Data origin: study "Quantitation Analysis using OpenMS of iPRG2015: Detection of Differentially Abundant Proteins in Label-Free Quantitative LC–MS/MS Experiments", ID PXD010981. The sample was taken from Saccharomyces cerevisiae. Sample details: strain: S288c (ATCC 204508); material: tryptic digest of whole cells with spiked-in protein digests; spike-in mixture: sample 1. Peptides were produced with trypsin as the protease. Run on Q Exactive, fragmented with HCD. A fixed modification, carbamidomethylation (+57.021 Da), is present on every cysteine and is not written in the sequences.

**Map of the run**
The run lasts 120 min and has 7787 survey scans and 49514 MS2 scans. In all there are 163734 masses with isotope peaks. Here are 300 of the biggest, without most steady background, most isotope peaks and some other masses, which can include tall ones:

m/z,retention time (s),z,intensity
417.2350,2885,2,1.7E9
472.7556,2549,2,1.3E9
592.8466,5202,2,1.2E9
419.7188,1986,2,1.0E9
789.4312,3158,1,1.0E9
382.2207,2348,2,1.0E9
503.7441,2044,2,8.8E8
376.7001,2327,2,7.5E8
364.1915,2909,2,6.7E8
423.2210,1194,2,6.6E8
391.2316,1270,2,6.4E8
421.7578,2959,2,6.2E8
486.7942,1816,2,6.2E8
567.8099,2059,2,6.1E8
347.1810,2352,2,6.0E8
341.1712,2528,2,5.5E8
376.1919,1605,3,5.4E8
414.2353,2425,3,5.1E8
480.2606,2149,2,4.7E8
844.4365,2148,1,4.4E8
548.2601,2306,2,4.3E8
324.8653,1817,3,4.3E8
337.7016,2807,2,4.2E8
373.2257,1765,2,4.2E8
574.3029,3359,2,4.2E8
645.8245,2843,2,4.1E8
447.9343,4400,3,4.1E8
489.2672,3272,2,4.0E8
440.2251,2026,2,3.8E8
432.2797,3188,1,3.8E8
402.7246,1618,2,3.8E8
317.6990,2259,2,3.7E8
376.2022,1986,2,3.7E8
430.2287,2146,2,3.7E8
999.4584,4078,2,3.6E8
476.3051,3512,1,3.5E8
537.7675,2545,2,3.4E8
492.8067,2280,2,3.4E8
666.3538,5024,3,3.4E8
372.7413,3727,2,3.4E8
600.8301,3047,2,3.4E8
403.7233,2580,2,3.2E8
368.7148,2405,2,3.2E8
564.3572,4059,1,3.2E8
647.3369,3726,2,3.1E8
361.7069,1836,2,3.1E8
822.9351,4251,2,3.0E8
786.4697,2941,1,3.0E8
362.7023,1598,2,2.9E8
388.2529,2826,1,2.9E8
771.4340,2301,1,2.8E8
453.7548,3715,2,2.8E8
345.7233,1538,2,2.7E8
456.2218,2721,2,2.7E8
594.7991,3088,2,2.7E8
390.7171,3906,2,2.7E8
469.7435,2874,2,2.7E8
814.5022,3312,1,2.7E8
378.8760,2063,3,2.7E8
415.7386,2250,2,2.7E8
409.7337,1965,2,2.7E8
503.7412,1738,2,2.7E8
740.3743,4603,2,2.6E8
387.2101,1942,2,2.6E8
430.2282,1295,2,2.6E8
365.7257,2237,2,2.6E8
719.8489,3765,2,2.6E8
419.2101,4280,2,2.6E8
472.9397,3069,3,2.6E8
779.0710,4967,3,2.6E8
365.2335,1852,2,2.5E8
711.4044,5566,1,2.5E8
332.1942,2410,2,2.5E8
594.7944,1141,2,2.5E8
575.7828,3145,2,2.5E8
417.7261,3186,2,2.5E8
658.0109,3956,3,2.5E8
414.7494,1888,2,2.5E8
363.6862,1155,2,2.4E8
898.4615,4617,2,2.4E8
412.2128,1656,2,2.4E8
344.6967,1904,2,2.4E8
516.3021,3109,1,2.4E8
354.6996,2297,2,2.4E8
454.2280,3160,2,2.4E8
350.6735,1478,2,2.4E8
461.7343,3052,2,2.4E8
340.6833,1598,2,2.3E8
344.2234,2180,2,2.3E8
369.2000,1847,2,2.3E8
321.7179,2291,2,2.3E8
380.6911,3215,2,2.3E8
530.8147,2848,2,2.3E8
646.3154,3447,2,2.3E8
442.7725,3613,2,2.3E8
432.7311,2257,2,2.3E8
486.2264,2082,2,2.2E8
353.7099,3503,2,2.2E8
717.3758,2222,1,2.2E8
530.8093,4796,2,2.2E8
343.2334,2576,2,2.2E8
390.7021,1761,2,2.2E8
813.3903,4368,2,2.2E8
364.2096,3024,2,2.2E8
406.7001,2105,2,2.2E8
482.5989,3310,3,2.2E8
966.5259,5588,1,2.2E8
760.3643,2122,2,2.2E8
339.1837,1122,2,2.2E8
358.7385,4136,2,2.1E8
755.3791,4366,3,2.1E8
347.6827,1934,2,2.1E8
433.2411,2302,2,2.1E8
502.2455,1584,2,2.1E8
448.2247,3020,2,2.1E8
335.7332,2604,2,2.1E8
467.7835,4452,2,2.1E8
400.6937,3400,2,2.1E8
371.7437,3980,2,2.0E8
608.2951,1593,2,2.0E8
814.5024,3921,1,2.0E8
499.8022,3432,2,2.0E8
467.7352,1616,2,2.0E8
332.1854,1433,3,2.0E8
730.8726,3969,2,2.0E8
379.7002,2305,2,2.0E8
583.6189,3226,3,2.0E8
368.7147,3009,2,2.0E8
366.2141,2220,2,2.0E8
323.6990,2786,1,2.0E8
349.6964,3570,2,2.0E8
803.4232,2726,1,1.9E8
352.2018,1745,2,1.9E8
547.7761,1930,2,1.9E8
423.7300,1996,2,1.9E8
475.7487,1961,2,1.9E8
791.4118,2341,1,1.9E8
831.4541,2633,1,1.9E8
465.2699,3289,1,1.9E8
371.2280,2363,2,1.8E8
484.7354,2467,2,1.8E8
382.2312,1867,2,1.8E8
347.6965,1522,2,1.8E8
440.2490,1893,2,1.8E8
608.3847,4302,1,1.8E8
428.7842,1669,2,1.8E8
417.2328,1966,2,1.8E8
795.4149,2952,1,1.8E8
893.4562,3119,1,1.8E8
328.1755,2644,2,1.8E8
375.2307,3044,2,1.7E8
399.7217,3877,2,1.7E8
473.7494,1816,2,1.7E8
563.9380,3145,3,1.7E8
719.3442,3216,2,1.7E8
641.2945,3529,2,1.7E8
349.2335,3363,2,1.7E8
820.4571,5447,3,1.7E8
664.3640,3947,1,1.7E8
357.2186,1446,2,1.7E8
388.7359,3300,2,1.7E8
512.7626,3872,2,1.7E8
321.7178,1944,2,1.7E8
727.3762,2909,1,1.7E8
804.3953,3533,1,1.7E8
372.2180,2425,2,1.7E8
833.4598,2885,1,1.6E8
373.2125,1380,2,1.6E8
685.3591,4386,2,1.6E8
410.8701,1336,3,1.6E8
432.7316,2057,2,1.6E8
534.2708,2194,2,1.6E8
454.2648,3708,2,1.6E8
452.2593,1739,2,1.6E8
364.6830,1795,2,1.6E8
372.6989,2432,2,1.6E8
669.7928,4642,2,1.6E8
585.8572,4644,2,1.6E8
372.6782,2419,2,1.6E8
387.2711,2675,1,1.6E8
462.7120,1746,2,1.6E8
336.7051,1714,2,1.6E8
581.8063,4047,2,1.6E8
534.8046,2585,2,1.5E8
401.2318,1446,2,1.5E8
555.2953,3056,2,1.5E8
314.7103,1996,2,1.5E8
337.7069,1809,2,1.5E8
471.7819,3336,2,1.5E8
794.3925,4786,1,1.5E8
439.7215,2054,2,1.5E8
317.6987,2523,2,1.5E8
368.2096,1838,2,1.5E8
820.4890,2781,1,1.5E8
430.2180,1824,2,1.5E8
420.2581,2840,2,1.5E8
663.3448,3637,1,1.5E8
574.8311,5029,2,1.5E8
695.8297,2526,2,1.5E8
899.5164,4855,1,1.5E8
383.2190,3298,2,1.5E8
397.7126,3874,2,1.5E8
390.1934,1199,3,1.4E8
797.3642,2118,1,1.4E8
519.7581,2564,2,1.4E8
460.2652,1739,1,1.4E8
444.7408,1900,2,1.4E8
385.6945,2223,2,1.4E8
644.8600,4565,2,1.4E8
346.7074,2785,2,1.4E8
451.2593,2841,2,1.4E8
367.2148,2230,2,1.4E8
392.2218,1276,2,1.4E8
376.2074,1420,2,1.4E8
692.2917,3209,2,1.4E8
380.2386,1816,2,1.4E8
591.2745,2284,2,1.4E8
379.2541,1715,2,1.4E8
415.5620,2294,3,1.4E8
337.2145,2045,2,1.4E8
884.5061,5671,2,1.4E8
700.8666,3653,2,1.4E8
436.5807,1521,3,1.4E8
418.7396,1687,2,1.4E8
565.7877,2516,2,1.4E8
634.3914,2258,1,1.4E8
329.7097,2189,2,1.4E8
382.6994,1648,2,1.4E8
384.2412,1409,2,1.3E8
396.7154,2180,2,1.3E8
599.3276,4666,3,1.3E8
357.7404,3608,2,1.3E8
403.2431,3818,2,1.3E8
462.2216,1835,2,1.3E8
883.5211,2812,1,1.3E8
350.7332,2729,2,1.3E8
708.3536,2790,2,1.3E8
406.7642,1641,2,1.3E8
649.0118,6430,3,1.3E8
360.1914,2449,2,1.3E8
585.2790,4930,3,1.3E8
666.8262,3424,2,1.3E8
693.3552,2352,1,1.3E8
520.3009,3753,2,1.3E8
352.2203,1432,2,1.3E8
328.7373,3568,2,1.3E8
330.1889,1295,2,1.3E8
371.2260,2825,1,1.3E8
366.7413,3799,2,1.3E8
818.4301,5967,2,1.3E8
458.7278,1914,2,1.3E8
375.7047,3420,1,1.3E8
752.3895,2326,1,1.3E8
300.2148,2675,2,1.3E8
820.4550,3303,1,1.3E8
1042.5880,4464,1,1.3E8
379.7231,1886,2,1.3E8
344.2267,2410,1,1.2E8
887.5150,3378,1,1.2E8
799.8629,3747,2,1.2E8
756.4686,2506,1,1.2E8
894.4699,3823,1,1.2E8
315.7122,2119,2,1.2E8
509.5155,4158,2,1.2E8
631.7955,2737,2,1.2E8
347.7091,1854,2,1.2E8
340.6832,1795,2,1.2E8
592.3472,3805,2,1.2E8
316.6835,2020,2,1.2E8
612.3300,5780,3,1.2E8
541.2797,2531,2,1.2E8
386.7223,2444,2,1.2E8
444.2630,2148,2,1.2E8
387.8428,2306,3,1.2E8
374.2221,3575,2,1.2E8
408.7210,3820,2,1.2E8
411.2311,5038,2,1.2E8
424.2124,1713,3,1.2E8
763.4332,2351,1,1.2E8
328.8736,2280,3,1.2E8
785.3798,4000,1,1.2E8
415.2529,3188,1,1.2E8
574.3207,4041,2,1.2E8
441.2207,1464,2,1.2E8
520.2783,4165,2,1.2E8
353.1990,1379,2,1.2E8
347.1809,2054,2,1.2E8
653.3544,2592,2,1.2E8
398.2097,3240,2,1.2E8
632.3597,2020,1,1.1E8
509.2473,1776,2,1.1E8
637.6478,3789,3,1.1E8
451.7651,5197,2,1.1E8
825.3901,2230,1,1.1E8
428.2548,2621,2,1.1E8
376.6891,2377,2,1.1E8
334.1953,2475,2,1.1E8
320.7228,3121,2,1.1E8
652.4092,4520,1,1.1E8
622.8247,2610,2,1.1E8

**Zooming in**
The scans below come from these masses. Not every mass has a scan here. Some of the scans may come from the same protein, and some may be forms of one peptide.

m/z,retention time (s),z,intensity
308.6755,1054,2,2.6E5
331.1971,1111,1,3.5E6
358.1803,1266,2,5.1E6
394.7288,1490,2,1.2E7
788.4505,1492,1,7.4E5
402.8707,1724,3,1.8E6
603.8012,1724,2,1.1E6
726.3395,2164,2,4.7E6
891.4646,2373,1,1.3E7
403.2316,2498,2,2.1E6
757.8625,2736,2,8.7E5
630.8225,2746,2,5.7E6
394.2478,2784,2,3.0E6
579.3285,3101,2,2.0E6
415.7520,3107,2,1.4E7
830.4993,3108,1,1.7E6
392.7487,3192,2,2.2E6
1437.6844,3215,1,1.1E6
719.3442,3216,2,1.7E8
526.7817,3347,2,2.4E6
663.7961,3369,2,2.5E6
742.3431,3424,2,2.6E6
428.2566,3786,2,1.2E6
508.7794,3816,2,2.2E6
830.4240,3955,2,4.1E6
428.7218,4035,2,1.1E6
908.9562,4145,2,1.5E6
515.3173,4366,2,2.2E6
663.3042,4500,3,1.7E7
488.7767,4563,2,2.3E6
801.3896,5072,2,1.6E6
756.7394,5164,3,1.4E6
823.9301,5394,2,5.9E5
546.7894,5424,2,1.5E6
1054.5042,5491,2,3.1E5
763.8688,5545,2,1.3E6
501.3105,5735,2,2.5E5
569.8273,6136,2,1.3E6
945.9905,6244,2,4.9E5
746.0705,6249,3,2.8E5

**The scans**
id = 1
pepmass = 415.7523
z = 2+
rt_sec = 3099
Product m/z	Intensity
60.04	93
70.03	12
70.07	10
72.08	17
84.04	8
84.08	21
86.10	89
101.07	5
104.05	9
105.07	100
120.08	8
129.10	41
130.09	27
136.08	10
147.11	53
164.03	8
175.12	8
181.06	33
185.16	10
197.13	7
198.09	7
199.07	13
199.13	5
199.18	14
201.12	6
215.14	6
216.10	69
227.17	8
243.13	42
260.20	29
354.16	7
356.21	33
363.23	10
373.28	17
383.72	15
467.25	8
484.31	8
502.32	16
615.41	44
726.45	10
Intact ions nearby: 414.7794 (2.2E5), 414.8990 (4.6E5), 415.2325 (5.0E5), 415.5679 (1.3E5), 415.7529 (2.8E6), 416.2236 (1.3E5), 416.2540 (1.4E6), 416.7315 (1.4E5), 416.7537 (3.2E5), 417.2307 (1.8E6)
Assigned peaks: a1 at 60.04 | E-H2O immonium at 84.04 | K-NH3 immonium at 84.08 | L/I immonium at 86.10 | Q immonium at 101.07 | y1-H2O at 129.10 | y1-NH3 at 130.09 | y1 at 147.11 | b2-H2O at 198.09 | b2-NH3 at 199.07 | internal-LI-CO at 199.18 | internal-IE-CO at 215.14 | b2 at 216.10 | internal-LI at 227.17 | internal-IE at 243.13 | y2 at 260.20 | y6-H2O^2 at 363.23 | y3 at 373.28 | y4-H2O at 484.31 | y4 at 502.32 | y5 at 615.41
Potential peptides: {"SQIELIK": "99%"}
Protein: Translation machinery-associated protein 20 (TMA20, P89886)

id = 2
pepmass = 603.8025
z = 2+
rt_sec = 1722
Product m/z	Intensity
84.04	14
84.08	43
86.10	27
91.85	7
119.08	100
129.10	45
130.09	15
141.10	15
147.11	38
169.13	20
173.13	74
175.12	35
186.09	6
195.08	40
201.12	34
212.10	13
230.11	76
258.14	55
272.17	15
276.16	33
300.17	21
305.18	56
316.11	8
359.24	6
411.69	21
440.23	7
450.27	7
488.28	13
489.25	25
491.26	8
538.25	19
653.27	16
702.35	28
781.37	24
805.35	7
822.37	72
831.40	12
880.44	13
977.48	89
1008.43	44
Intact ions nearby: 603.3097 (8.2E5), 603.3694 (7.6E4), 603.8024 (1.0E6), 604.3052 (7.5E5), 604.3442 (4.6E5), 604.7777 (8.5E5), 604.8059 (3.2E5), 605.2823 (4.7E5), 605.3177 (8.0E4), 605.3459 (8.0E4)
Assigned peaks: E-H2O immonium at 84.04 | K-NH3 immonium at 84.08 | y1-H2O at 129.10 | y1-NH3 at 130.09 | y1 at 147.11 | b2-H2O at 212.10 | b2 at 230.11 | y2-H2O at 258.14 | y2 at 276.16 | y8^2 at 489.25 | y4 at 538.25 | y5 at 653.27 | internal-PVKDFD at 702.35 | y6 at 781.37 | y7 at 880.44 | y8 at 977.48
Potential peptides: {"TQPVKDFDEK": "99%"}
Protein: Glycylpeptide N-tetradecanoyltransferase (NMT1, P14743)

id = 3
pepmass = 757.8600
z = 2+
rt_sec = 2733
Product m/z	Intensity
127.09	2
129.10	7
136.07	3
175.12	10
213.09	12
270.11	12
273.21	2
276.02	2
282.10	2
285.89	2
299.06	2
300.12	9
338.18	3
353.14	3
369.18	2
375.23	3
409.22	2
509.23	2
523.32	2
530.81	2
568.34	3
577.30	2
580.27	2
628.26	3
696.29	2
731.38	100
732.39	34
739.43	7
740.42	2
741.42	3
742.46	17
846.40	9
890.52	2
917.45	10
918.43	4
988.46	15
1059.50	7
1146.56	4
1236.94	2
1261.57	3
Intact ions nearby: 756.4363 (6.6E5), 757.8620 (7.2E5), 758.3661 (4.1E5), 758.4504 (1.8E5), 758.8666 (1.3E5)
Assigned peaks: a2 at 129.10 | Y immonium at 136.07 | y1 at 175.12 | internal-PD at 213.09 | internal-GPD at 270.11 | internal-PDS at 300.12 | y2 at 338.18 | b4 at 369.18 | y3 at 409.22 | b6-H2O at 509.23 | y5 at 577.30 | b7-H2O at 580.27 | y7 at 731.38 | y8 at 846.40 | y9 at 917.45 | y12 at 1146.56 | y13 at 1261.57
Potential peptides: {"VGPDSAAADPGPAAYR": "99%"}
Protein: 5-oxoprolinase (OXP1, P28273)

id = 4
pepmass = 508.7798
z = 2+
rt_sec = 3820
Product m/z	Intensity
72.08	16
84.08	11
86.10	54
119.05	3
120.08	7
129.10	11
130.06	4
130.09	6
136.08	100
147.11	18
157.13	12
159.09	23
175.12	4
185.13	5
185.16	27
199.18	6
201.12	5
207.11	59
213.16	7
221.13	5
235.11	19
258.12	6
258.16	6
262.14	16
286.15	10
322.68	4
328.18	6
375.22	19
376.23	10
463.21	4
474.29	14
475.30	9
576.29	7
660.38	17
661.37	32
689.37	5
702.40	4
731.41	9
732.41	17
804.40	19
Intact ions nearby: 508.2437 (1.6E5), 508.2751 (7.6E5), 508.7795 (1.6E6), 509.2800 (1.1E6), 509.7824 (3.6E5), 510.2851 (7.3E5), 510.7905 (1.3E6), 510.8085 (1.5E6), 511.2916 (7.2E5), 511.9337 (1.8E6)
Assigned peaks: V immonium at 72.08 | L/I immonium at 86.10 | y1 at 175.12 | a2 at 185.16 | b2 at 213.16 | y2-NH3 at 286.15 | b3 at 328.18 | y3 at 463.21 | y4 at 576.29 | y5 at 689.37 | y6 at 804.40
Potential peptides: {"LVDILCQR": "99%"}
Protein: Intermembrane lipid transfer protein VPS13 (VPS13, Q07878)

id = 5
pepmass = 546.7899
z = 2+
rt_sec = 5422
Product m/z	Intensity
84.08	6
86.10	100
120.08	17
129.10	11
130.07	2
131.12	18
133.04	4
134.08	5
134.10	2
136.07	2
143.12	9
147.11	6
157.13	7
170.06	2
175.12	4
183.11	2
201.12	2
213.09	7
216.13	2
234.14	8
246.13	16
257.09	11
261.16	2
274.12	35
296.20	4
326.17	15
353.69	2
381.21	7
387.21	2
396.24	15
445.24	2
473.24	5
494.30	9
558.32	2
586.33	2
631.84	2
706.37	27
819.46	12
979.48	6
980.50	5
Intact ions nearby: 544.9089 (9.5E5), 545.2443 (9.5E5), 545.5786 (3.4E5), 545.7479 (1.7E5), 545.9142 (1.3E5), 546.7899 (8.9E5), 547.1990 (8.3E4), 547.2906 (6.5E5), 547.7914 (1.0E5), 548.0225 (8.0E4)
Assigned peaks: K-NH3 immonium at 84.08 | L/I immonium at 86.10 | F immonium at 120.08 | y1-H2O at 129.10 | C(cam) immonium at 133.04 | y1 at 147.11 | internal-PD at 213.09 | y2-H2O at 216.13 | y2 at 234.14 | a2 at 246.13 | internal-LF at 261.16 | b2 at 274.12 | internal-LPD at 326.17 | y6^2 at 353.69 | y3 at 381.21 | b3 at 387.21 | internal-PDLF at 473.24 | y4 at 494.30 | y6 at 706.37 | y7 at 819.46 | y8 at 979.48
Potential peptides: {"ICLPDLFSK": "99%"}
Protein: GTPase-activating protein GYP6 (GYP6, P32806)

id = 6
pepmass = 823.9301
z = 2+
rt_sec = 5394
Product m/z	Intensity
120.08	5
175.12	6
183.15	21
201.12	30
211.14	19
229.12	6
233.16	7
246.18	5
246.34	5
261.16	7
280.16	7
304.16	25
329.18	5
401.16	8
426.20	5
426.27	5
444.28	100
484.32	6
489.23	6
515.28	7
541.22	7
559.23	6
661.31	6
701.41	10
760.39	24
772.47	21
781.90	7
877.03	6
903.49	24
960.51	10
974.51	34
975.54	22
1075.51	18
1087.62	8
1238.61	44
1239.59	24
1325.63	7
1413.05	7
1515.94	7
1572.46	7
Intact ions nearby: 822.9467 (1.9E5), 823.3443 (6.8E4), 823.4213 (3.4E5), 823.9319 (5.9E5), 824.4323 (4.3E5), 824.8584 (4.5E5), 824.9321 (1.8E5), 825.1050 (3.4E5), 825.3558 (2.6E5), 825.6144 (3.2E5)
Assigned peaks: y1 at 175.12 | y2 at 304.16 | y5 at 661.31 | y6 at 760.39 | y8 at 960.51 | y9 at 1075.51 | y10 at 1238.61
Potential peptides: {"VVPLYDTVVEIDER": "90%"}
Protein: 5-oxoprolinase (OXP1, P28273)

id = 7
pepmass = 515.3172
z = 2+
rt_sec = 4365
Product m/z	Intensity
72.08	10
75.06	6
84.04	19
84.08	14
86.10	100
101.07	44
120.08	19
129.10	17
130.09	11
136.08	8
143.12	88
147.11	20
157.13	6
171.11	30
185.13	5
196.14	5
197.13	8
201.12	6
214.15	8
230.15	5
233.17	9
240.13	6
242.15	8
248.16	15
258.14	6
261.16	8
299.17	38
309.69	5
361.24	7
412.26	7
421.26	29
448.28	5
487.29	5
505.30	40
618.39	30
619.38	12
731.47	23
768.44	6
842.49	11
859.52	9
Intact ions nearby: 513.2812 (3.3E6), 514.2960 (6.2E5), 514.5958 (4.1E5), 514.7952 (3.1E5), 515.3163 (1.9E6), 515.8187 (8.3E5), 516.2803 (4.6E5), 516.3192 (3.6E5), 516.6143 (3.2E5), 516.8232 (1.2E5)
Assigned peaks: Q-NH3 immonium at 84.04 | K-NH3 immonium at 84.08 | L/I immonium at 86.10 | Q immonium at 101.07 | y1-H2O at 129.10 | y1-NH3 at 130.09 | a2 at 143.12 | y1 at 147.11 | b2 at 171.11 | internal-SL at 201.12 | internal-IQ-CO at 214.15 | y2-H2O at 230.15 | internal-IGS-H2O at 240.13 | internal-IQ at 242.15 | y2 at 248.16 | internal-IGS at 258.14 | b3 at 299.17 | y6^2 at 309.69 | y3 at 361.24 | b4 at 412.26 | y8-H2O^2 at 421.26 | y4 at 448.28 | y5-H2O at 487.29 | y5 at 505.30 | y6 at 618.39 | y7 at 731.47 | y8-NH3 at 842.49 | y8 at 859.52
Potential peptides: {"GIQLIGSLTK": "99%"}
Protein: 5-oxoprolinase (OXP1, P28273)

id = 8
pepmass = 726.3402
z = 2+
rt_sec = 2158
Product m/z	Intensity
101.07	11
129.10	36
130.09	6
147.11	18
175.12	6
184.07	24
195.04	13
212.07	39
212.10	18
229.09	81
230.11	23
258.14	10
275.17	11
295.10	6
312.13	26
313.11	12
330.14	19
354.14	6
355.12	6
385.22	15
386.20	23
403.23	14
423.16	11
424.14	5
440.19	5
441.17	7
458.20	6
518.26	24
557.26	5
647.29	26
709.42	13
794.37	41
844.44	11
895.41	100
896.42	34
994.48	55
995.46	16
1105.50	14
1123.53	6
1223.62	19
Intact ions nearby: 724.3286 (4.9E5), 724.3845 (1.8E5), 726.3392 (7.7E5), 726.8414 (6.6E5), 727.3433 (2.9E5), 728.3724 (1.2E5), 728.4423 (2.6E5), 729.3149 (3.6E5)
Assigned peaks: Q immonium at 101.07 | y1-H2O at 129.10 | y1-NH3 at 130.09 | y1 at 147.11 | b2-NH3 at 212.07 | internal-TQ-H2O at 212.10 | b2 at 229.09 | internal-TQ at 230.11 | y2-NH3 at 258.14 | y2 at 275.17 | b3-H2O at 312.13 | b3-NH3 at 313.11 | b3 at 330.14 | y3-H2O at 385.22 | y3-NH3 at 386.20 | y3 at 403.23 | b4-H2O at 440.19 | b4-NH3 at 441.17 | b4 at 458.20 | y4 at 518.26 | b5 at 557.26 | y5 at 647.29 | y6 at 794.37 | y7 at 895.41 | y8 at 994.48 | y9-NH3 at 1105.50
Potential peptides: {"NNTQVTFEDQQK": "99%"}
Protein: Prefoldin subunit 4 (GIM3, P53900)

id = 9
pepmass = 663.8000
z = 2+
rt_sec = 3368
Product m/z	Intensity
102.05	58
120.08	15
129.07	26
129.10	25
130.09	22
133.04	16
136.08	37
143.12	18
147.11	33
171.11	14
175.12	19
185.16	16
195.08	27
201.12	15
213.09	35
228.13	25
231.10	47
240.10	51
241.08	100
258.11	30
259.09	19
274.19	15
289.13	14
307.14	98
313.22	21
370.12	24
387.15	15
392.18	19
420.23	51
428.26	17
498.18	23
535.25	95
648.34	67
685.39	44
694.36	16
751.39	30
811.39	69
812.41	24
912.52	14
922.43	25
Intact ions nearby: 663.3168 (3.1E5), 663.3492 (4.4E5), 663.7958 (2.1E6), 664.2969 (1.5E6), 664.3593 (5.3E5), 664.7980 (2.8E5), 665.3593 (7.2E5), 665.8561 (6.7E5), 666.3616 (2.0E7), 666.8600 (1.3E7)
Assigned peaks: a1 at 102.05 | y1-H2O at 129.10 | y1-NH3 at 130.09 | C(cam) immonium at 133.04 | Y immonium at 136.08 | y1 at 147.11 | a2 at 231.10 | internal-EQ-H2O at 240.10 | b2-H2O at 241.08 | internal-EQ at 258.11 | b2 at 259.09 | y2-H2O at 289.13 | y2 at 307.14 | b3-H2O at 370.12 | internal-EEQ at 387.15 | internal-YLD at 392.18 | y3 at 420.23 | b4-H2O at 498.18 | y4 at 535.25 | y5 at 648.34 | y6 at 811.39 | y7-NH3 at 922.43
Potential peptides: {"EEEQYLDLCK": "90%"}
Protein: Thymidylate synthase (CDC21, P06785)

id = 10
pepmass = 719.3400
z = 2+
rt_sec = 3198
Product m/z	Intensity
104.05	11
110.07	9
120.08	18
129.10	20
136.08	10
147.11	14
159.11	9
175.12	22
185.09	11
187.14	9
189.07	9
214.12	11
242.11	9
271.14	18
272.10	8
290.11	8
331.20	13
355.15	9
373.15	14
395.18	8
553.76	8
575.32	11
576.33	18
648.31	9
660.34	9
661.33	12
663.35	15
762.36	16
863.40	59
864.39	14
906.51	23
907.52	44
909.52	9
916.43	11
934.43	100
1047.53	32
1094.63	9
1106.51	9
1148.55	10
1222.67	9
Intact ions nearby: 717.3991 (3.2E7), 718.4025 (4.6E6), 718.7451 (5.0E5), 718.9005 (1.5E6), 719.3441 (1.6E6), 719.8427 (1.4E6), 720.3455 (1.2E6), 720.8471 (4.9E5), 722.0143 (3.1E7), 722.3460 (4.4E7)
Assigned peaks: M immonium at 104.05 | y1 at 175.12 | b2 at 189.07 | b3-H2O at 272.10 | b3 at 290.11 | b4-H2O at 373.15 | y5 at 648.31 | y6 at 762.36 | y7 at 863.40 | y8-H2O at 916.43 | y8 at 934.43 | y9 at 1047.53 | y10 at 1148.55
Potential peptides: {"MGTTLATNCALER": "99%"}
Protein: 5-oxoprolinase (OXP1, P28273)

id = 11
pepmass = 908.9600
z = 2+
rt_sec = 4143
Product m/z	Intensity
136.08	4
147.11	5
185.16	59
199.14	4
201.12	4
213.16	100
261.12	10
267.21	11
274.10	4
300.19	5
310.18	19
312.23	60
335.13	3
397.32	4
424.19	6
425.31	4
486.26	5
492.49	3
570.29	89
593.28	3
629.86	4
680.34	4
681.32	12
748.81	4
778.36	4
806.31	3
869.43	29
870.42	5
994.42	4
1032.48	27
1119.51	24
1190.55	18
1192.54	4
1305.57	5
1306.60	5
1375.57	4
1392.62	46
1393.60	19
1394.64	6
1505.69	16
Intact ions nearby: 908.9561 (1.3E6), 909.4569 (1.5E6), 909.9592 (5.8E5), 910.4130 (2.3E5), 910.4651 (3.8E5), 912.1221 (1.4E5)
Assigned peaks: Y immonium at 136.08 | y1 at 147.11 | a2 at 185.16 | internal-VV at 199.14 | internal-IS at 201.12 | b2 at 213.16 | internal-PY at 261.12 | internal-SDA at 274.10 | internal-VIS at 300.19 | y2 at 310.18 | b3 at 312.23 | internal-YGN at 335.13 | a4 at 397.32 | internal-PYY at 424.19 | b4 at 425.31 | y4 at 570.29 | y5-NH3 at 681.32 | y7 at 869.43 | y8 at 1032.48 | y9 at 1119.51 | y10 at 1190.55 | y11 at 1305.57 | y12-NH3 at 1375.57 | y12 at 1392.62 | y13 at 1505.69
Potential peptides: {"LVVISDASYGNQPYYK": "99%"}
Protein: Transposon Ty1-JR2 Gag-Pol polyprotein (TY1B-JR2, P47100) (or a close relative)

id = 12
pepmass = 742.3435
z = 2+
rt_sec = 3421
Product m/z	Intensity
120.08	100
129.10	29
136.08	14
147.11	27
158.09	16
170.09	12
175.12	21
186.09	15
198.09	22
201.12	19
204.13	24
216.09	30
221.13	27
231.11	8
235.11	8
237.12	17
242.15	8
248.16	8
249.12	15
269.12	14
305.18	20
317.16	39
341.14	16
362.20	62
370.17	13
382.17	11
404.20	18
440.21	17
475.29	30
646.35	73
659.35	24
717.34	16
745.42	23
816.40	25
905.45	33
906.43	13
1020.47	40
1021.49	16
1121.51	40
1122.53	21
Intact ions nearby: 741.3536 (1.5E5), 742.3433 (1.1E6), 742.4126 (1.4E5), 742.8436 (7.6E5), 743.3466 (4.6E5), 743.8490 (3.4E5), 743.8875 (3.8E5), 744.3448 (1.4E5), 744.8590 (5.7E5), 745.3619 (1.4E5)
Assigned peaks: F immonium at 120.08 | y1-H2O at 129.10 | y1 at 147.11 | b3-H2O at 198.09 | y2 at 204.13 | b3 at 216.09 | internal-TF-CO at 221.13 | internal-TF-H2O at 231.11 | internal-TF at 249.12 | y3 at 305.18 | y4 at 362.20 | y5 at 475.29 | y7 at 646.35 | y8 at 745.42 | y9 at 905.45 | y10 at 1020.47 | y11 at 1121.51
Potential peptides: {"GGTFTDCVGNIGTGK": "99%"}
Protein: 5-oxoprolinase (OXP1, P28273)

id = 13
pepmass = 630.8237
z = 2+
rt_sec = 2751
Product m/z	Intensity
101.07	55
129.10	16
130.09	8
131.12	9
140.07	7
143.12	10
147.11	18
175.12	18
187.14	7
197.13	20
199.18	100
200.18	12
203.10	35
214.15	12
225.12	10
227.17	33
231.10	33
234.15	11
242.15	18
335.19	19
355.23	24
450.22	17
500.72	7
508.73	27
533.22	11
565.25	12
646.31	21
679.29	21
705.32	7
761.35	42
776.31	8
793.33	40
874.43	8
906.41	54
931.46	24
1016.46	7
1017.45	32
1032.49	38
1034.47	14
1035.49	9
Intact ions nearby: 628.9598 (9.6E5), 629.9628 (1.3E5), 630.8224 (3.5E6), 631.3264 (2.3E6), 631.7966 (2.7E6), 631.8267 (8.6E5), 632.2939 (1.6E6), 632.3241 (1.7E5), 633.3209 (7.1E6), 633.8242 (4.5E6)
Assigned peaks: Q immonium at 101.07 | y1-H2O at 129.10 | y1-NH3 at 130.09 | y1 at 147.11 | a2 at 199.18 | internal-LQ-CO at 214.15 | b2 at 227.17 | y2 at 234.15 | internal-LQ at 242.15 | y3 at 335.19 | b3 at 355.23 | y4 at 450.22 | y9-H2O^2 at 508.73 | y5 at 565.25 | y6 at 679.29 | y7-NH3 at 776.31 | y7 at 793.33 | y8 at 906.41 | y9-H2O at 1016.46 | y9-NH3 at 1017.45 | y9 at 1034.47
Potential peptides: {"LLQLNNDDTSK": "99%"}
Protein: Glycylpeptide N-tetradecanoyltransferase (NMT1, P14743)

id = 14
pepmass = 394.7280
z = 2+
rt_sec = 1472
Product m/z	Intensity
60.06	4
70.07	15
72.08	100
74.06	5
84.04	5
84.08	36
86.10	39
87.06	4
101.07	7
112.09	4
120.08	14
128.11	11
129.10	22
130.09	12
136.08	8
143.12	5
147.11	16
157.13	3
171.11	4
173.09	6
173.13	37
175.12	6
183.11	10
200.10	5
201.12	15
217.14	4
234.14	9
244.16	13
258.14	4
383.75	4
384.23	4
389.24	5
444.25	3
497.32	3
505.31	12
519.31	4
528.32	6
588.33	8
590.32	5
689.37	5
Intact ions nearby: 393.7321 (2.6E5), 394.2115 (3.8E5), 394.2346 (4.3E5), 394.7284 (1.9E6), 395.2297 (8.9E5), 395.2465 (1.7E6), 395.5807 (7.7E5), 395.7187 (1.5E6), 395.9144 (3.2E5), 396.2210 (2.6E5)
Assigned peaks: V immonium at 72.08 | T immonium at 74.06 | E-H2O immonium at 84.04 | K-NH3 immonium at 84.08 | L/I immonium at 86.10 | Q immonium at 101.07 | y1-H2O at 129.10 | y1-NH3 at 130.09 | y1 at 147.11 | internal-TA at 173.09 | a2 at 173.13 | b2-H2O at 183.11 | internal-AQ at 200.10 | b2 at 201.12 | a3 at 244.16 | y2-H2O at 258.14 | y3 at 389.24 | y5 at 588.33 | y6 at 689.37
Potential peptides: {"VTAQLEK": "95%"}
Protein: Prefoldin subunit 4 (GIM3, P53900)

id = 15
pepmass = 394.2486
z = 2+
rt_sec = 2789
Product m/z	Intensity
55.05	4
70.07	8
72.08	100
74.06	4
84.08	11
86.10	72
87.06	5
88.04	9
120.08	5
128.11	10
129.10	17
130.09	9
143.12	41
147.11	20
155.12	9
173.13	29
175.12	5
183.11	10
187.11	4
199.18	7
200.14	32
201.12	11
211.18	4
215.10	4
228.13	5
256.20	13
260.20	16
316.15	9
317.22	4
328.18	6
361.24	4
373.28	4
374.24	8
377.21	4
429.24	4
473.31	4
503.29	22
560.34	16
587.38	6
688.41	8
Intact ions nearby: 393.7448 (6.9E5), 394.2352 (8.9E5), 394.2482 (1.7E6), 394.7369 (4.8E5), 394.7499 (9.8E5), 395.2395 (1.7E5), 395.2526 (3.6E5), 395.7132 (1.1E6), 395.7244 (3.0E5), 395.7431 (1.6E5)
Assigned peaks: V immonium at 72.08 | T immonium at 74.06 | K-NH3 immonium at 84.08 | L/I immonium at 86.10 | D immonium at 88.04 | y1-H2O at 129.10 | y1-NH3 at 130.09 | y1 at 147.11 | a2 at 173.13 | b2-H2O at 183.11 | internal-DV-CO at 187.11 | b2 at 201.12 | internal-DV at 215.10 | y2 at 260.20 | b3 at 316.15 | internal-DVI at 328.18 | y3 at 373.28 | internal-TDVI at 429.24 | y5 at 587.38 | y6 at 688.41
Potential peptides: {"VTDVILK": "99%"}
Protein: 5-oxoprolinase (OXP1, P28273)

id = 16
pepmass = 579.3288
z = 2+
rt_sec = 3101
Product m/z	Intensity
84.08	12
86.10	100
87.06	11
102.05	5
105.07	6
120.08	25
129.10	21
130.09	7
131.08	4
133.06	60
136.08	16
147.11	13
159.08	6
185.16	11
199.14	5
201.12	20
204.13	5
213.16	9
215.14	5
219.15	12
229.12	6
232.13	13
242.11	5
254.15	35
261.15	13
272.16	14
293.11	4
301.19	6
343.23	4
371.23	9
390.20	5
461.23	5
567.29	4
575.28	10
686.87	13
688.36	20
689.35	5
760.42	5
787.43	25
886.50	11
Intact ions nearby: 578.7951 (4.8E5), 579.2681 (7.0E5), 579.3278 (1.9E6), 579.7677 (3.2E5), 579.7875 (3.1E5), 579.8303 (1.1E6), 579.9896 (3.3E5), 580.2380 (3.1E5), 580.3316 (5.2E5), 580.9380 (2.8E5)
Assigned peaks: K-NH3 immonium at 84.08 | L/I immonium at 86.10 | N immonium at 87.06 | E immonium at 102.05 | y1-H2O at 129.10 | y1-NH3 at 130.09 | a2 at 131.08 | y1 at 147.11 | b2 at 159.08 | internal-IV-CO at 185.16 | internal-VV at 199.14 | internal-IV at 213.16 | internal-TI at 215.14 | b3-H2O at 254.15 | y2 at 261.15 | b3 at 272.16 | a4 at 343.23 | b4 at 371.23 | y4 at 461.23 | y5 at 575.28 | y6 at 688.36 | y7 at 787.43 | y8 at 886.50
Potential peptides: {"GTIVVINAENK": "99%"}
Protein: Translation machinery-associated protein 20 (TMA20, P89886)

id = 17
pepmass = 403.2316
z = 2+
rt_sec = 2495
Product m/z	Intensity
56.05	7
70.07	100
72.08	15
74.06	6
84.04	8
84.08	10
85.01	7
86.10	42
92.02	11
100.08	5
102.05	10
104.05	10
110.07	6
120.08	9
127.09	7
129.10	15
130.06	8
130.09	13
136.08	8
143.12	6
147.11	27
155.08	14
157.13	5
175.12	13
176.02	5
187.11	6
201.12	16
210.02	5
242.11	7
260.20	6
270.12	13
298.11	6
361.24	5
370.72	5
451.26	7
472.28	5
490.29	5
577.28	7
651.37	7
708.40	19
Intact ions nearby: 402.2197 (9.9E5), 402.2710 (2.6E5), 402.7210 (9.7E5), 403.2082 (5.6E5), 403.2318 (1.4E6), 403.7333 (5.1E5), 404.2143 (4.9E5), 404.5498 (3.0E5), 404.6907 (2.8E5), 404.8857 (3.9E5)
Assigned peaks: P immonium at 70.07 | L/I immonium at 86.10 | a2 at 127.09 | Y immonium at 136.08 | b2 at 155.08 | y1 at 175.12 | internal-SI at 201.12 | b3 at 242.11 | y3 at 451.26 | y5 at 651.37 | y6 at 708.40
Potential peptides: {"PGSILYR": "95%"}
Protein: tRNA pseudouridine synthase 1 (PUS1, Q12211)

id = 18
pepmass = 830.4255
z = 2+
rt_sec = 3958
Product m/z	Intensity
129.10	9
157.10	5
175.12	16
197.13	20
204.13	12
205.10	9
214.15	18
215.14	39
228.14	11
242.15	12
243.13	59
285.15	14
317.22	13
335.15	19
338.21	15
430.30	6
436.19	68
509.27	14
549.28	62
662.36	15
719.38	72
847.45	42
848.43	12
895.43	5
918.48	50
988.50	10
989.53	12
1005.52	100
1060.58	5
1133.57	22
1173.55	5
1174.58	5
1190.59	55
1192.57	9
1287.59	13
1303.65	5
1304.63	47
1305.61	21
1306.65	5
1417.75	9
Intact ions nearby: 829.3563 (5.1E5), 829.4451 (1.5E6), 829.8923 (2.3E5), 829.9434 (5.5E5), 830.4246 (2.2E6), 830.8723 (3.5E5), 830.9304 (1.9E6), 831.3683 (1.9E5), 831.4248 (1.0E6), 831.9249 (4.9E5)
Assigned peaks: y1 at 175.12 | a2 at 215.14 | internal-LN at 228.14 | b2 at 243.13 | internal-LNG at 285.15 | y2 at 335.15 | b3-H2O at 338.21 | y3 at 436.19 | b5-H2O at 509.27 | y4 at 549.28 | y5 at 662.36 | y6 at 719.38 | y7 at 847.45 | y8 at 918.48 | y9-NH3 at 988.50 | y9 at 1005.52 | y10 at 1133.57 | y11-NH3 at 1173.55 | y11 at 1190.59 | y12-NH3 at 1287.59 | y12 at 1304.63 | y13 at 1417.75
Potential peptides: {"ELLNGQSAQGIITCR": "99%"}
Protein: Glycerol-3-phosphate dehydrogenase [NAD(+)] 2, mitochondrial (GPD2, P41911)

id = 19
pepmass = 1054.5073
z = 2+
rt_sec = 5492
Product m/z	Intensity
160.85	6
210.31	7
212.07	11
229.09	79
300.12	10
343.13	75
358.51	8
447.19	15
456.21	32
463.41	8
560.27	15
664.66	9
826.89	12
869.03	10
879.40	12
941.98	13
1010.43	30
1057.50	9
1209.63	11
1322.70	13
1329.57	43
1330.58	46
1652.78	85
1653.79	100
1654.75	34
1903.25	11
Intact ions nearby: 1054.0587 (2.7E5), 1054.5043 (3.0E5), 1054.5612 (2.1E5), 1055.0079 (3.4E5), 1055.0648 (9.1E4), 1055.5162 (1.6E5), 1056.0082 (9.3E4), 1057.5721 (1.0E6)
Assigned peaks: b2-NH3 at 212.07 | b2 at 229.09 | b3 at 343.13 | b4 at 456.21 | y5-NH3 at 560.27 | y16^2 at 826.89 | y9 at 879.40 | y10 at 1010.43 | y13 at 1329.57 | y13 13C at 1330.58 | y16 at 1652.78 | y16 13C at 1653.79
Potential peptides: {"NNNIPLIGFDMGGTSTDVSR": "90%"}
Protein: 5-oxoprolinase (OXP1, P28273)

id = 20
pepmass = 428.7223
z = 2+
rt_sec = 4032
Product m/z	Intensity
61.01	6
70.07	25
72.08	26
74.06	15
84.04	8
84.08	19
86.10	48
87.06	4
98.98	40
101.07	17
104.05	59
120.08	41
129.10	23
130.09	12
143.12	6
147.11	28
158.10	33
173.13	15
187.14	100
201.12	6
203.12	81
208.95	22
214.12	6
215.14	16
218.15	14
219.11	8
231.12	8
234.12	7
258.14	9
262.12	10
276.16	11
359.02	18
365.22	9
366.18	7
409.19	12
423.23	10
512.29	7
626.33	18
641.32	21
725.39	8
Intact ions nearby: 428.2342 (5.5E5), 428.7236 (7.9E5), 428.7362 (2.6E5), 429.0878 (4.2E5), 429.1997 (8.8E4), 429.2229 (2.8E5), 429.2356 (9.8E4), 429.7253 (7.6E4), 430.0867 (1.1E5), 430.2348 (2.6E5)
Assigned peaks: V immonium at 72.08 | K-NH3 immonium at 84.08 | N immonium at 87.06 | M immonium at 104.05 | F immonium at 120.08 | y1-H2O at 129.10 | y1-NH3 at 130.09 | y1 at 147.11 | y2-NH3 at 201.12 | a2 at 203.12 | y2 at 218.15 | b2 at 231.12 | y3 at 365.22 | internal-FFA at 366.18 | y4 at 512.29 | y5 at 626.33 | y6 at 725.39
Potential peptides: {"MVNFFAK": "99%"}
Protein: Intermembrane lipid transfer protein VPS13 (VPS13, Q07878)

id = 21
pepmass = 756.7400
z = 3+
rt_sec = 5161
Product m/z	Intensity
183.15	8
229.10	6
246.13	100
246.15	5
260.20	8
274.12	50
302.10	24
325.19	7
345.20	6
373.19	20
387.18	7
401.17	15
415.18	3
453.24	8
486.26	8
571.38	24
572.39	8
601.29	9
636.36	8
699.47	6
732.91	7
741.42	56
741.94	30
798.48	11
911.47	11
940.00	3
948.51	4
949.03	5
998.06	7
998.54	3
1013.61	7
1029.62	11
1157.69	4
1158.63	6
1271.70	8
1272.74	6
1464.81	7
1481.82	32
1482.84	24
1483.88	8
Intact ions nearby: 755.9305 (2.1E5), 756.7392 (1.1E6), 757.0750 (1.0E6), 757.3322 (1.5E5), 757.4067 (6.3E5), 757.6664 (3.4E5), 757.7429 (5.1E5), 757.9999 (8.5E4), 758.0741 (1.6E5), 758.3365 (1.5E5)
Assigned peaks: a2 at 246.13 | y2 at 260.20 | b2 at 274.12 | internal-GED at 302.10 | internal-PLN at 325.19 | a3 at 345.20 | b3 at 373.19 | internal-VGED at 401.17 | internal-GEDI at 415.18 | internal-PLNQ at 453.24 | y5 at 571.38 | y11^2 at 636.36 | y6 at 699.47 | y13-NH3^2 at 732.91 | y13^2 at 741.42 | y16-NH3^2 at 911.47 | y17-NH3^2 at 940.00 | y17^2 at 948.51 | y18^2 at 998.06 | y9 at 1029.62 | y10 at 1157.69 | y11 at 1271.70 | y13-NH3 at 1464.81 | y13 at 1481.82
Potential peptides: {"CLVGEDIPLNQGCLKPLTIK": "90%"}
Protein: 5-oxoprolinase (OXP1, P28273)

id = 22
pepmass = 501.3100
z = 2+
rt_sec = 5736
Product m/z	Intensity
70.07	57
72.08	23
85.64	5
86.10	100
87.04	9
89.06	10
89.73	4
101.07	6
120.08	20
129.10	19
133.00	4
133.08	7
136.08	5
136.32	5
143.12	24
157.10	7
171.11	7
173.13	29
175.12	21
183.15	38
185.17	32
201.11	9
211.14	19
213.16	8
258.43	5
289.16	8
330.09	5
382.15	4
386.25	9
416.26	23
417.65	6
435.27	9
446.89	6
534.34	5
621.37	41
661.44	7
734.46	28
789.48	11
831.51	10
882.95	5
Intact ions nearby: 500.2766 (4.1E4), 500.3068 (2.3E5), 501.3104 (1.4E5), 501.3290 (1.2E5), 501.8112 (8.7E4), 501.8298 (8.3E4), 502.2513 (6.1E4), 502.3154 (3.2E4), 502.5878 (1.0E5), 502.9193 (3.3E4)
Assigned peaks: P immonium at 70.07 | V immonium at 72.08 | L/I immonium at 86.10 | F immonium at 120.08 | a2 at 143.12 | b2 at 171.11 | y1 at 175.12 | internal-LP-CO at 183.15 | internal-LP at 211.14 | y7^2 at 416.26 | y4 at 534.34 | y5 at 621.37 | y6 at 734.46 | y7 at 831.51
Potential peptides: {"GLPLSIFVR": "99%"}
Protein: Late endosome and vacuole interface protein 11 (ENV11, P53246)

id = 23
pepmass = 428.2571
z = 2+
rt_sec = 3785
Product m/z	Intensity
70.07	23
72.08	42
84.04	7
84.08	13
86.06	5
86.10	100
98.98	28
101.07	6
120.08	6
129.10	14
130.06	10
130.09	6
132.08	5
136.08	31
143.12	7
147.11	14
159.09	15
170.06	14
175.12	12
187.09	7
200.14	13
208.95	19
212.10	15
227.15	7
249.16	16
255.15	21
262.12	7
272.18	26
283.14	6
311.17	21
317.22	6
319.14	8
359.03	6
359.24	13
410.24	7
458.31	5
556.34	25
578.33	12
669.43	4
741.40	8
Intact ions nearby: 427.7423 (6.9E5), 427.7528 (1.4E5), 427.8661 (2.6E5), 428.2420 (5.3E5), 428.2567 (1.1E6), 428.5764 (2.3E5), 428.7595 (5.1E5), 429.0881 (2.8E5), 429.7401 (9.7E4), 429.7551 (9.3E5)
Assigned peaks: P immonium at 70.07 | V immonium at 72.08 | K-NH3 immonium at 84.08 | L/I immonium at 86.10 | y1-H2O at 129.10 | y1-NH3 at 130.09 | y1 at 147.11 | W immonium at 159.09 | internal-PN at 212.10 | a2 at 272.18 | internal-PNV at 311.17 | y5 at 556.34 | y6 at 669.43
Potential peptides: {"WLPNVVK": "98%"}
Protein: Large ribosomal subunit protein bL28m (MRPL24, P36525)

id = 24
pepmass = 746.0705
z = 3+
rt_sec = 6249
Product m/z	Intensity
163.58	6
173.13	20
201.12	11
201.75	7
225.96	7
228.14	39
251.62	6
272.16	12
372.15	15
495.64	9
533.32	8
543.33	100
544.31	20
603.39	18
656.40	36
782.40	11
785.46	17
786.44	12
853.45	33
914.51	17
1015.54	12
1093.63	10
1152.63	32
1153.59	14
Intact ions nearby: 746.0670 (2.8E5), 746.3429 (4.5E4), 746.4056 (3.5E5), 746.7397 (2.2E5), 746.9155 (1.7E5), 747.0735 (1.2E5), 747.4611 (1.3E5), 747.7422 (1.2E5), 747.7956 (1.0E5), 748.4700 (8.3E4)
Assigned peaks: a2 at 173.13 | b2 at 201.12 | b3 at 272.16 | y5 at 543.33 | y6 at 656.40 | y7 at 785.46 | b8 at 853.45 | y8 at 914.51 | y9 at 1015.54
Potential peptides: {"SIAMLSHIPASLTEELPLASR": "90%"}
Protein: Intermembrane lipid transfer protein VPS13 (VPS13, Q07878)

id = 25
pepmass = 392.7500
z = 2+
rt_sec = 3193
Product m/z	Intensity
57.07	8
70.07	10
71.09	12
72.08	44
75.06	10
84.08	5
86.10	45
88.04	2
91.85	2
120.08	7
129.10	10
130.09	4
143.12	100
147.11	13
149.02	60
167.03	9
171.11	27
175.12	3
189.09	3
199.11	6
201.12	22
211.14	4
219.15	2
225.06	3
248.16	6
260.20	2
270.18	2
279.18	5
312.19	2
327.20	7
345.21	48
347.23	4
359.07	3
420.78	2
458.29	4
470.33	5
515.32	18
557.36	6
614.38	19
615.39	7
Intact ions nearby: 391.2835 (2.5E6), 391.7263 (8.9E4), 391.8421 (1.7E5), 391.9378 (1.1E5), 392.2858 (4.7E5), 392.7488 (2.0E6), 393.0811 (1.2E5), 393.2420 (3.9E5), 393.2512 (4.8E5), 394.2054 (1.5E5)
Assigned peaks: P immonium at 70.07 | V immonium at 72.08 | K-NH3 immonium at 84.08 | L/I immonium at 86.10 | y1-H2O at 129.10 | y1-NH3 at 130.09 | a2 at 143.12 | y1 at 147.11 | b2 at 171.11 | internal-PT at 199.11 | internal-LP at 211.14 | y2 at 248.16 | b3 at 270.18 | internal-LPT at 312.19 | b4 at 327.20 | y3 at 345.21 | y4 at 458.29 | y5 at 515.32 | y6 at 614.38
Potential peptides: {"GIVGLPTK": "99%"}
Protein: Intermembrane lipid transfer protein VPS13 (VPS13, Q07878)

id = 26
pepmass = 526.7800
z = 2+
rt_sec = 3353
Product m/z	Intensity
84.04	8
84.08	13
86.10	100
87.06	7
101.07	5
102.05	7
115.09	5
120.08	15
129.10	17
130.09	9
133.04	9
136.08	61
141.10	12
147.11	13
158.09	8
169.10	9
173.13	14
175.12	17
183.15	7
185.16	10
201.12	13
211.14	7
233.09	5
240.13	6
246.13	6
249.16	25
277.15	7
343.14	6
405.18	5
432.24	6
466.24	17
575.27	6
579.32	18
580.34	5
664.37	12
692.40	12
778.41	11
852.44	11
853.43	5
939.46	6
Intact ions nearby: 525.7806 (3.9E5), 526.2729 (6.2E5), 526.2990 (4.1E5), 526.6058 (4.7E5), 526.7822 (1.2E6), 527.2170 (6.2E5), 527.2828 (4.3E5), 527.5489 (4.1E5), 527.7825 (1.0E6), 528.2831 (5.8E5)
Assigned peaks: Q-NH3 immonium at 84.04 | L/I immonium at 86.10 | Q immonium at 101.07 | C(cam) immonium at 133.04 | Y immonium at 136.08 | y1-NH3 at 158.09 | a2 at 173.13 | y1 at 175.12 | b2 at 201.12 | internal-LY-CO at 249.16 | internal-LY at 277.15 | b3-H2O at 343.14 | y3 at 466.24 | y4 at 579.32 | y5 at 692.40 | y6 at 852.44 | y7 at 939.46
Potential peptides: {"LSCLLYQR": "99%"}
Protein: Thymidylate synthase (CDC21, P06785)

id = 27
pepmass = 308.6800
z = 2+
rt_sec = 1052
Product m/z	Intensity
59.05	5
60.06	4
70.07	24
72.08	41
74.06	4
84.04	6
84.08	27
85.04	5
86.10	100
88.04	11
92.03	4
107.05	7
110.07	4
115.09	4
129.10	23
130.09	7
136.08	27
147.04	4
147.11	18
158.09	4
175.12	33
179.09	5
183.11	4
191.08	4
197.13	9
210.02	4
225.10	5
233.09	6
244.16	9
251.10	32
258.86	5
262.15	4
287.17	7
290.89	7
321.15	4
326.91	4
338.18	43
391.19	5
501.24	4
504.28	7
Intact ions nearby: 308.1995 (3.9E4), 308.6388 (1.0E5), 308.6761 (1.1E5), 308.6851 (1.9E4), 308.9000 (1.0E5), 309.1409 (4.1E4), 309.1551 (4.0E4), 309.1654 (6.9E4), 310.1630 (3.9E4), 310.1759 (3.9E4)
Assigned peaks: none made
Potential peptides: unassigned

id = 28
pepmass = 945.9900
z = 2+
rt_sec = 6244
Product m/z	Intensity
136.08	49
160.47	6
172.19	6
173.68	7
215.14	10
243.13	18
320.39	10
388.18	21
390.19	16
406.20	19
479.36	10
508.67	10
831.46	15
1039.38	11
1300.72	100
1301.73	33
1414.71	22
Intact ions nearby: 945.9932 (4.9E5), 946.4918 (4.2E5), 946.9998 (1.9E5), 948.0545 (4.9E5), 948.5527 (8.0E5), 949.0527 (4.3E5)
Assigned peaks: Y immonium at 136.08 | a2 at 215.14 | b2 at 243.13 | b3-H2O at 388.18 | y3 at 390.19 | b3 at 406.20 | y7 at 831.46 | y12 at 1300.72
Potential peptides: {"ELYANPTSALSQLLNEK": "90%"}
Protein: ATP-dependent permease MDL2, mitochondrial (MDL2, P33311)

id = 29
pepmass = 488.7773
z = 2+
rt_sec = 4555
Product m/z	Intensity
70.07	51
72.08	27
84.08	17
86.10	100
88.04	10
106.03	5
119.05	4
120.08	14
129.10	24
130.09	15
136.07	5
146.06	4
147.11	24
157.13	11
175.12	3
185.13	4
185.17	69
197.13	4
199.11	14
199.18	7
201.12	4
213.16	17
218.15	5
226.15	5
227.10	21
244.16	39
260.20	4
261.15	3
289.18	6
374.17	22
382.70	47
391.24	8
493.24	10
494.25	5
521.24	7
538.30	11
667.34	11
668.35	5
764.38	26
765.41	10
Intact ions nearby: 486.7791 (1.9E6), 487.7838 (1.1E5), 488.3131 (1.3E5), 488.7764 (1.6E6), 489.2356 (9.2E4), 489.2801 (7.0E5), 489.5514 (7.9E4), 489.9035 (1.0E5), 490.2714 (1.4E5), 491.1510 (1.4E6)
Assigned peaks: P immonium at 70.07 | V immonium at 72.08 | K-NH3 immonium at 84.08 | L/I immonium at 86.10 | F immonium at 120.08 | y1-H2O at 129.10 | y1-NH3 at 130.09 | y1 at 147.11 | a2 at 185.17 | internal-VP at 197.13 | internal-PE-CO at 199.11 | b2 at 213.16 | y2-H2O at 226.15 | internal-PE at 227.10 | y2 at 244.16 | internal-PEF at 374.17 | y6^2 at 382.70 | y3 at 391.24 | internal-PEFF at 521.24 | y4 at 538.30 | y5 at 667.34 | y6 at 764.38
Potential peptides: {"LVPEFFPK": "99%"}
Protein: 5-oxoprolinase (OXP1, P28273)

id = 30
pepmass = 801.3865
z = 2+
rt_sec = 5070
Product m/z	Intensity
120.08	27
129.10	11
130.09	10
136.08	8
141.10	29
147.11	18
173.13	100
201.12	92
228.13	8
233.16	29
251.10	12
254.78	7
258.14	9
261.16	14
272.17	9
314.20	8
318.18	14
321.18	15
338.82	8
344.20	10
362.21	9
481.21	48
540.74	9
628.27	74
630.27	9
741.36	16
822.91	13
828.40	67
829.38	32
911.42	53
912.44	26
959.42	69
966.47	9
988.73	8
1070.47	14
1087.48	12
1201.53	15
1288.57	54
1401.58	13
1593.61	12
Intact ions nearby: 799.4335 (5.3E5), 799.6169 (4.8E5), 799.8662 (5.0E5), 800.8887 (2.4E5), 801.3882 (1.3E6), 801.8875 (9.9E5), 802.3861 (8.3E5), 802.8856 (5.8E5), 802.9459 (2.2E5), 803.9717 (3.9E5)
Assigned peaks: F immonium at 120.08 | y1-H2O at 129.10 | y1-NH3 at 130.09 | y1 at 147.11 | a2 at 173.13 | b2 at 201.12 | internal-IF-CO at 233.16 | internal-IF at 261.16 | b3 at 314.20 | y3 at 321.18 | y4 at 481.21 | y5 at 628.27 | y6 at 741.36 | y7 at 828.40 | y8 at 959.42 | y9-NH3 at 1070.47 | y9 at 1087.48 | y10 at 1201.53 | y11 at 1288.57
Potential peptides: {"SLLSNQMSIFCSSK": "99%"}
Protein: Intermembrane lipid transfer protein VPS13 (VPS13, Q07878)

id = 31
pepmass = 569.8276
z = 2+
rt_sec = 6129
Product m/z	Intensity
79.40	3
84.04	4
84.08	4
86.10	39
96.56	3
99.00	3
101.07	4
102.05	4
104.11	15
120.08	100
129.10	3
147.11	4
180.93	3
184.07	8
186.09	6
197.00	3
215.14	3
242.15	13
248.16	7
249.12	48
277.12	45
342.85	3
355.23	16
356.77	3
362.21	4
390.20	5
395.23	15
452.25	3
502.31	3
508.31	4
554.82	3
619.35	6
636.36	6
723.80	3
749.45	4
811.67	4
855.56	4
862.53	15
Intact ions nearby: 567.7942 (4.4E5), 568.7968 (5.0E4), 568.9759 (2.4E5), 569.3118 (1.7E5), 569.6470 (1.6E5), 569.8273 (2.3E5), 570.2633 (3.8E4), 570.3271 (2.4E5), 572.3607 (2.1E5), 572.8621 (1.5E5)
Assigned peaks: E-H2O immonium at 84.04 | K-NH3 immonium at 84.08 | L/I immonium at 86.10 | Q immonium at 101.07 | E immonium at 102.05 | F immonium at 120.08 | y1-H2O at 129.10 | y1 at 147.11 | internal-IQ at 242.15 | y2 at 248.16 | a2 at 249.12 | b2 at 277.12 | internal-LIQ at 355.23 | a3 at 362.21 | b3 at 390.20 | y3 at 395.23 | y4 at 508.31 | y5-NH3 at 619.35 | y5 at 636.36 | y6 at 749.45 | y7 at 862.53
Potential peptides: {"FELIQIFTK": "99%"}
Protein: Glycylpeptide N-tetradecanoyltransferase (NMT1, P14743)

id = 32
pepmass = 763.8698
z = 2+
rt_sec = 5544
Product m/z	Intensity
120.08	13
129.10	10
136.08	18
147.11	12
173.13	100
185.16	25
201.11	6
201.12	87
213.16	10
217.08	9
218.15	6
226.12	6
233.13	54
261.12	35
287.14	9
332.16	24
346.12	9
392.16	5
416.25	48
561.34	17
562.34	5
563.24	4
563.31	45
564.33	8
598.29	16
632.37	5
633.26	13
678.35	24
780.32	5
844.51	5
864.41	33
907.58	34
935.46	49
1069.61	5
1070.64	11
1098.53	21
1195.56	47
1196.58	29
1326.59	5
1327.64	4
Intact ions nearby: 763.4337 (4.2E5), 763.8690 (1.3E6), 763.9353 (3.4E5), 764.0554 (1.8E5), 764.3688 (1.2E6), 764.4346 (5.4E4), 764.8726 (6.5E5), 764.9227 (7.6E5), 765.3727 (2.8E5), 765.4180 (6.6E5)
Assigned peaks: F immonium at 120.08 | y1-H2O at 129.10 | Y immonium at 136.08 | y1 at 147.11 | a2 at 173.13 | b2 at 201.12 | y2 at 218.15 | internal-PY-CO at 233.13 | internal-PY at 261.12 | b3 at 332.16 | internal-MPY at 392.16 | y4 at 416.25 | y5 at 563.31 | y10^2 at 598.29 | internal-PYAWD at 633.26 | y6 at 678.35 | y7 at 864.41 | y8 at 935.46 | y9 at 1098.53 | y10 at 1195.56
Potential peptides: {"SIMPYAWDFPTAK": "99%"}
Protein: Intermembrane lipid transfer protein VPS13 (VPS13, Q07878)

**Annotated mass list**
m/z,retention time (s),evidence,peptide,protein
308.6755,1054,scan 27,no label,-
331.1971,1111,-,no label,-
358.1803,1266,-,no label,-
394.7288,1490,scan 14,VTAQLEK,GIM3
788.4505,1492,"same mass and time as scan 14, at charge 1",VTAQLEK,GIM3
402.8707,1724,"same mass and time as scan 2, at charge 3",TQPVKDFDEK,NMT1
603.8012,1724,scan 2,TQPVKDFDEK,NMT1
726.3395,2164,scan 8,NNTQVTFEDQQK,GIM3
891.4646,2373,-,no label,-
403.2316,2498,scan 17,PGSILYR,PUS1
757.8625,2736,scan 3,VGPDSAAADPGPAAYR,OXP1
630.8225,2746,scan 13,LLQLNNDDTSK,NMT1
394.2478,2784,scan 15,VTDVILK,OXP1
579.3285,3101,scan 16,GTIVVINAENK,TMA20
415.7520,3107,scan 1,SQIELIK,TMA20
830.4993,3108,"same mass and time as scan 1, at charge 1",SQIELIK,TMA20
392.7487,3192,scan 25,GIVGLPTK,VPS13
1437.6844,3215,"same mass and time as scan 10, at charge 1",MGTTLATNCALER,OXP1
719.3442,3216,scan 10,MGTTLATNCALER,OXP1
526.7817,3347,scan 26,LSCLLYQR,CDC21
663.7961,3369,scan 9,EEEQYLDLCK,CDC21
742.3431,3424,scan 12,GGTFTDCVGNIGTGK,OXP1
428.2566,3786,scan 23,WLPNVVK,MRPL24
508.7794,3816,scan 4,LVDILCQR,VPS13
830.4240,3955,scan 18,ELLNGQSAQGIITCR,GPD2
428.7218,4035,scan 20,MVNFFAK,VPS13
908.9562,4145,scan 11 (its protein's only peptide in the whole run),LVVISDASYGNQPYYK,TY1B-JR2 (or a close relative) (rests on one peptide)
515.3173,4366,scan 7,GIQLIGSLTK,OXP1
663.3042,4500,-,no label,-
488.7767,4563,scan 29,LVPEFFPK,OXP1
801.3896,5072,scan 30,SLLSNQMSIFCSSK,VPS13
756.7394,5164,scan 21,CLVGEDIPLNQGCLKPLTIK,OXP1
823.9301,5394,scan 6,VVPLYDTVVEIDER,OXP1
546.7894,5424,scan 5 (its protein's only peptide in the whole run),ICLPDLFSK,GYP6 (rests on one peptide)
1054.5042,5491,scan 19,NNNIPLIGFDMGGTSTDVSR,OXP1
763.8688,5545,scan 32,SIMPYAWDFPTAK,VPS13
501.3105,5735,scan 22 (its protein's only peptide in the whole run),GLPLSIFVR,ENV11 (rests on one peptide)
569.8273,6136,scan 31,FELIQIFTK,NMT1
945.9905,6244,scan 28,ELYANPTSALSQLLNEK,MDL2
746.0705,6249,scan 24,SIAMLSHIPASLTEELPLASR,VPS13

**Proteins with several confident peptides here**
- Scans 1 and 16: 2 peptides of Translation machinery-associated protein 20 (TMA20, P89886). These scans cover residues 47-53 and 130-140 of its 181 residues.
- Scans 2, 13 and 31: 3 peptides of Glycylpeptide N-tetradecanoyltransferase (NMT1, P14743). These scans cover residues 16-26, 43-52 and 283-291 of its 455 residues.
- Scans 3, 6, 7, 10, 12, 15, 19, 21 and 29: 9 peptides of 5-oxoprolinase (OXP1, P28273). These scans cover residues 13-27, 80-92, 127-140, 315-334, 380-395, 412-419, 946-955, 1050-1069 and 1095-1101 of its 1286 residues.
- Scans 4, 20, 24, 25, 30 and 32: 6 peptides of Intermembrane lipid transfer protein VPS13 (VPS13, Q07878). These scans cover residues 924-931, 1179-1185, 1845-1865, 2054-2067, 2472-2484 and 2976-2983 of its 3144 residues.
- Scans 8 and 14: 2 peptides of Prefoldin subunit 4 (GIM3, P53900). These scans cover residues 10-21 and 81-87 of its 129 residues.
- Scans 9 and 26: 2 peptides of Thymidylate synthase (CDC21, P06785). These scans cover residues 9-18 and 199-206 of its 304 residues.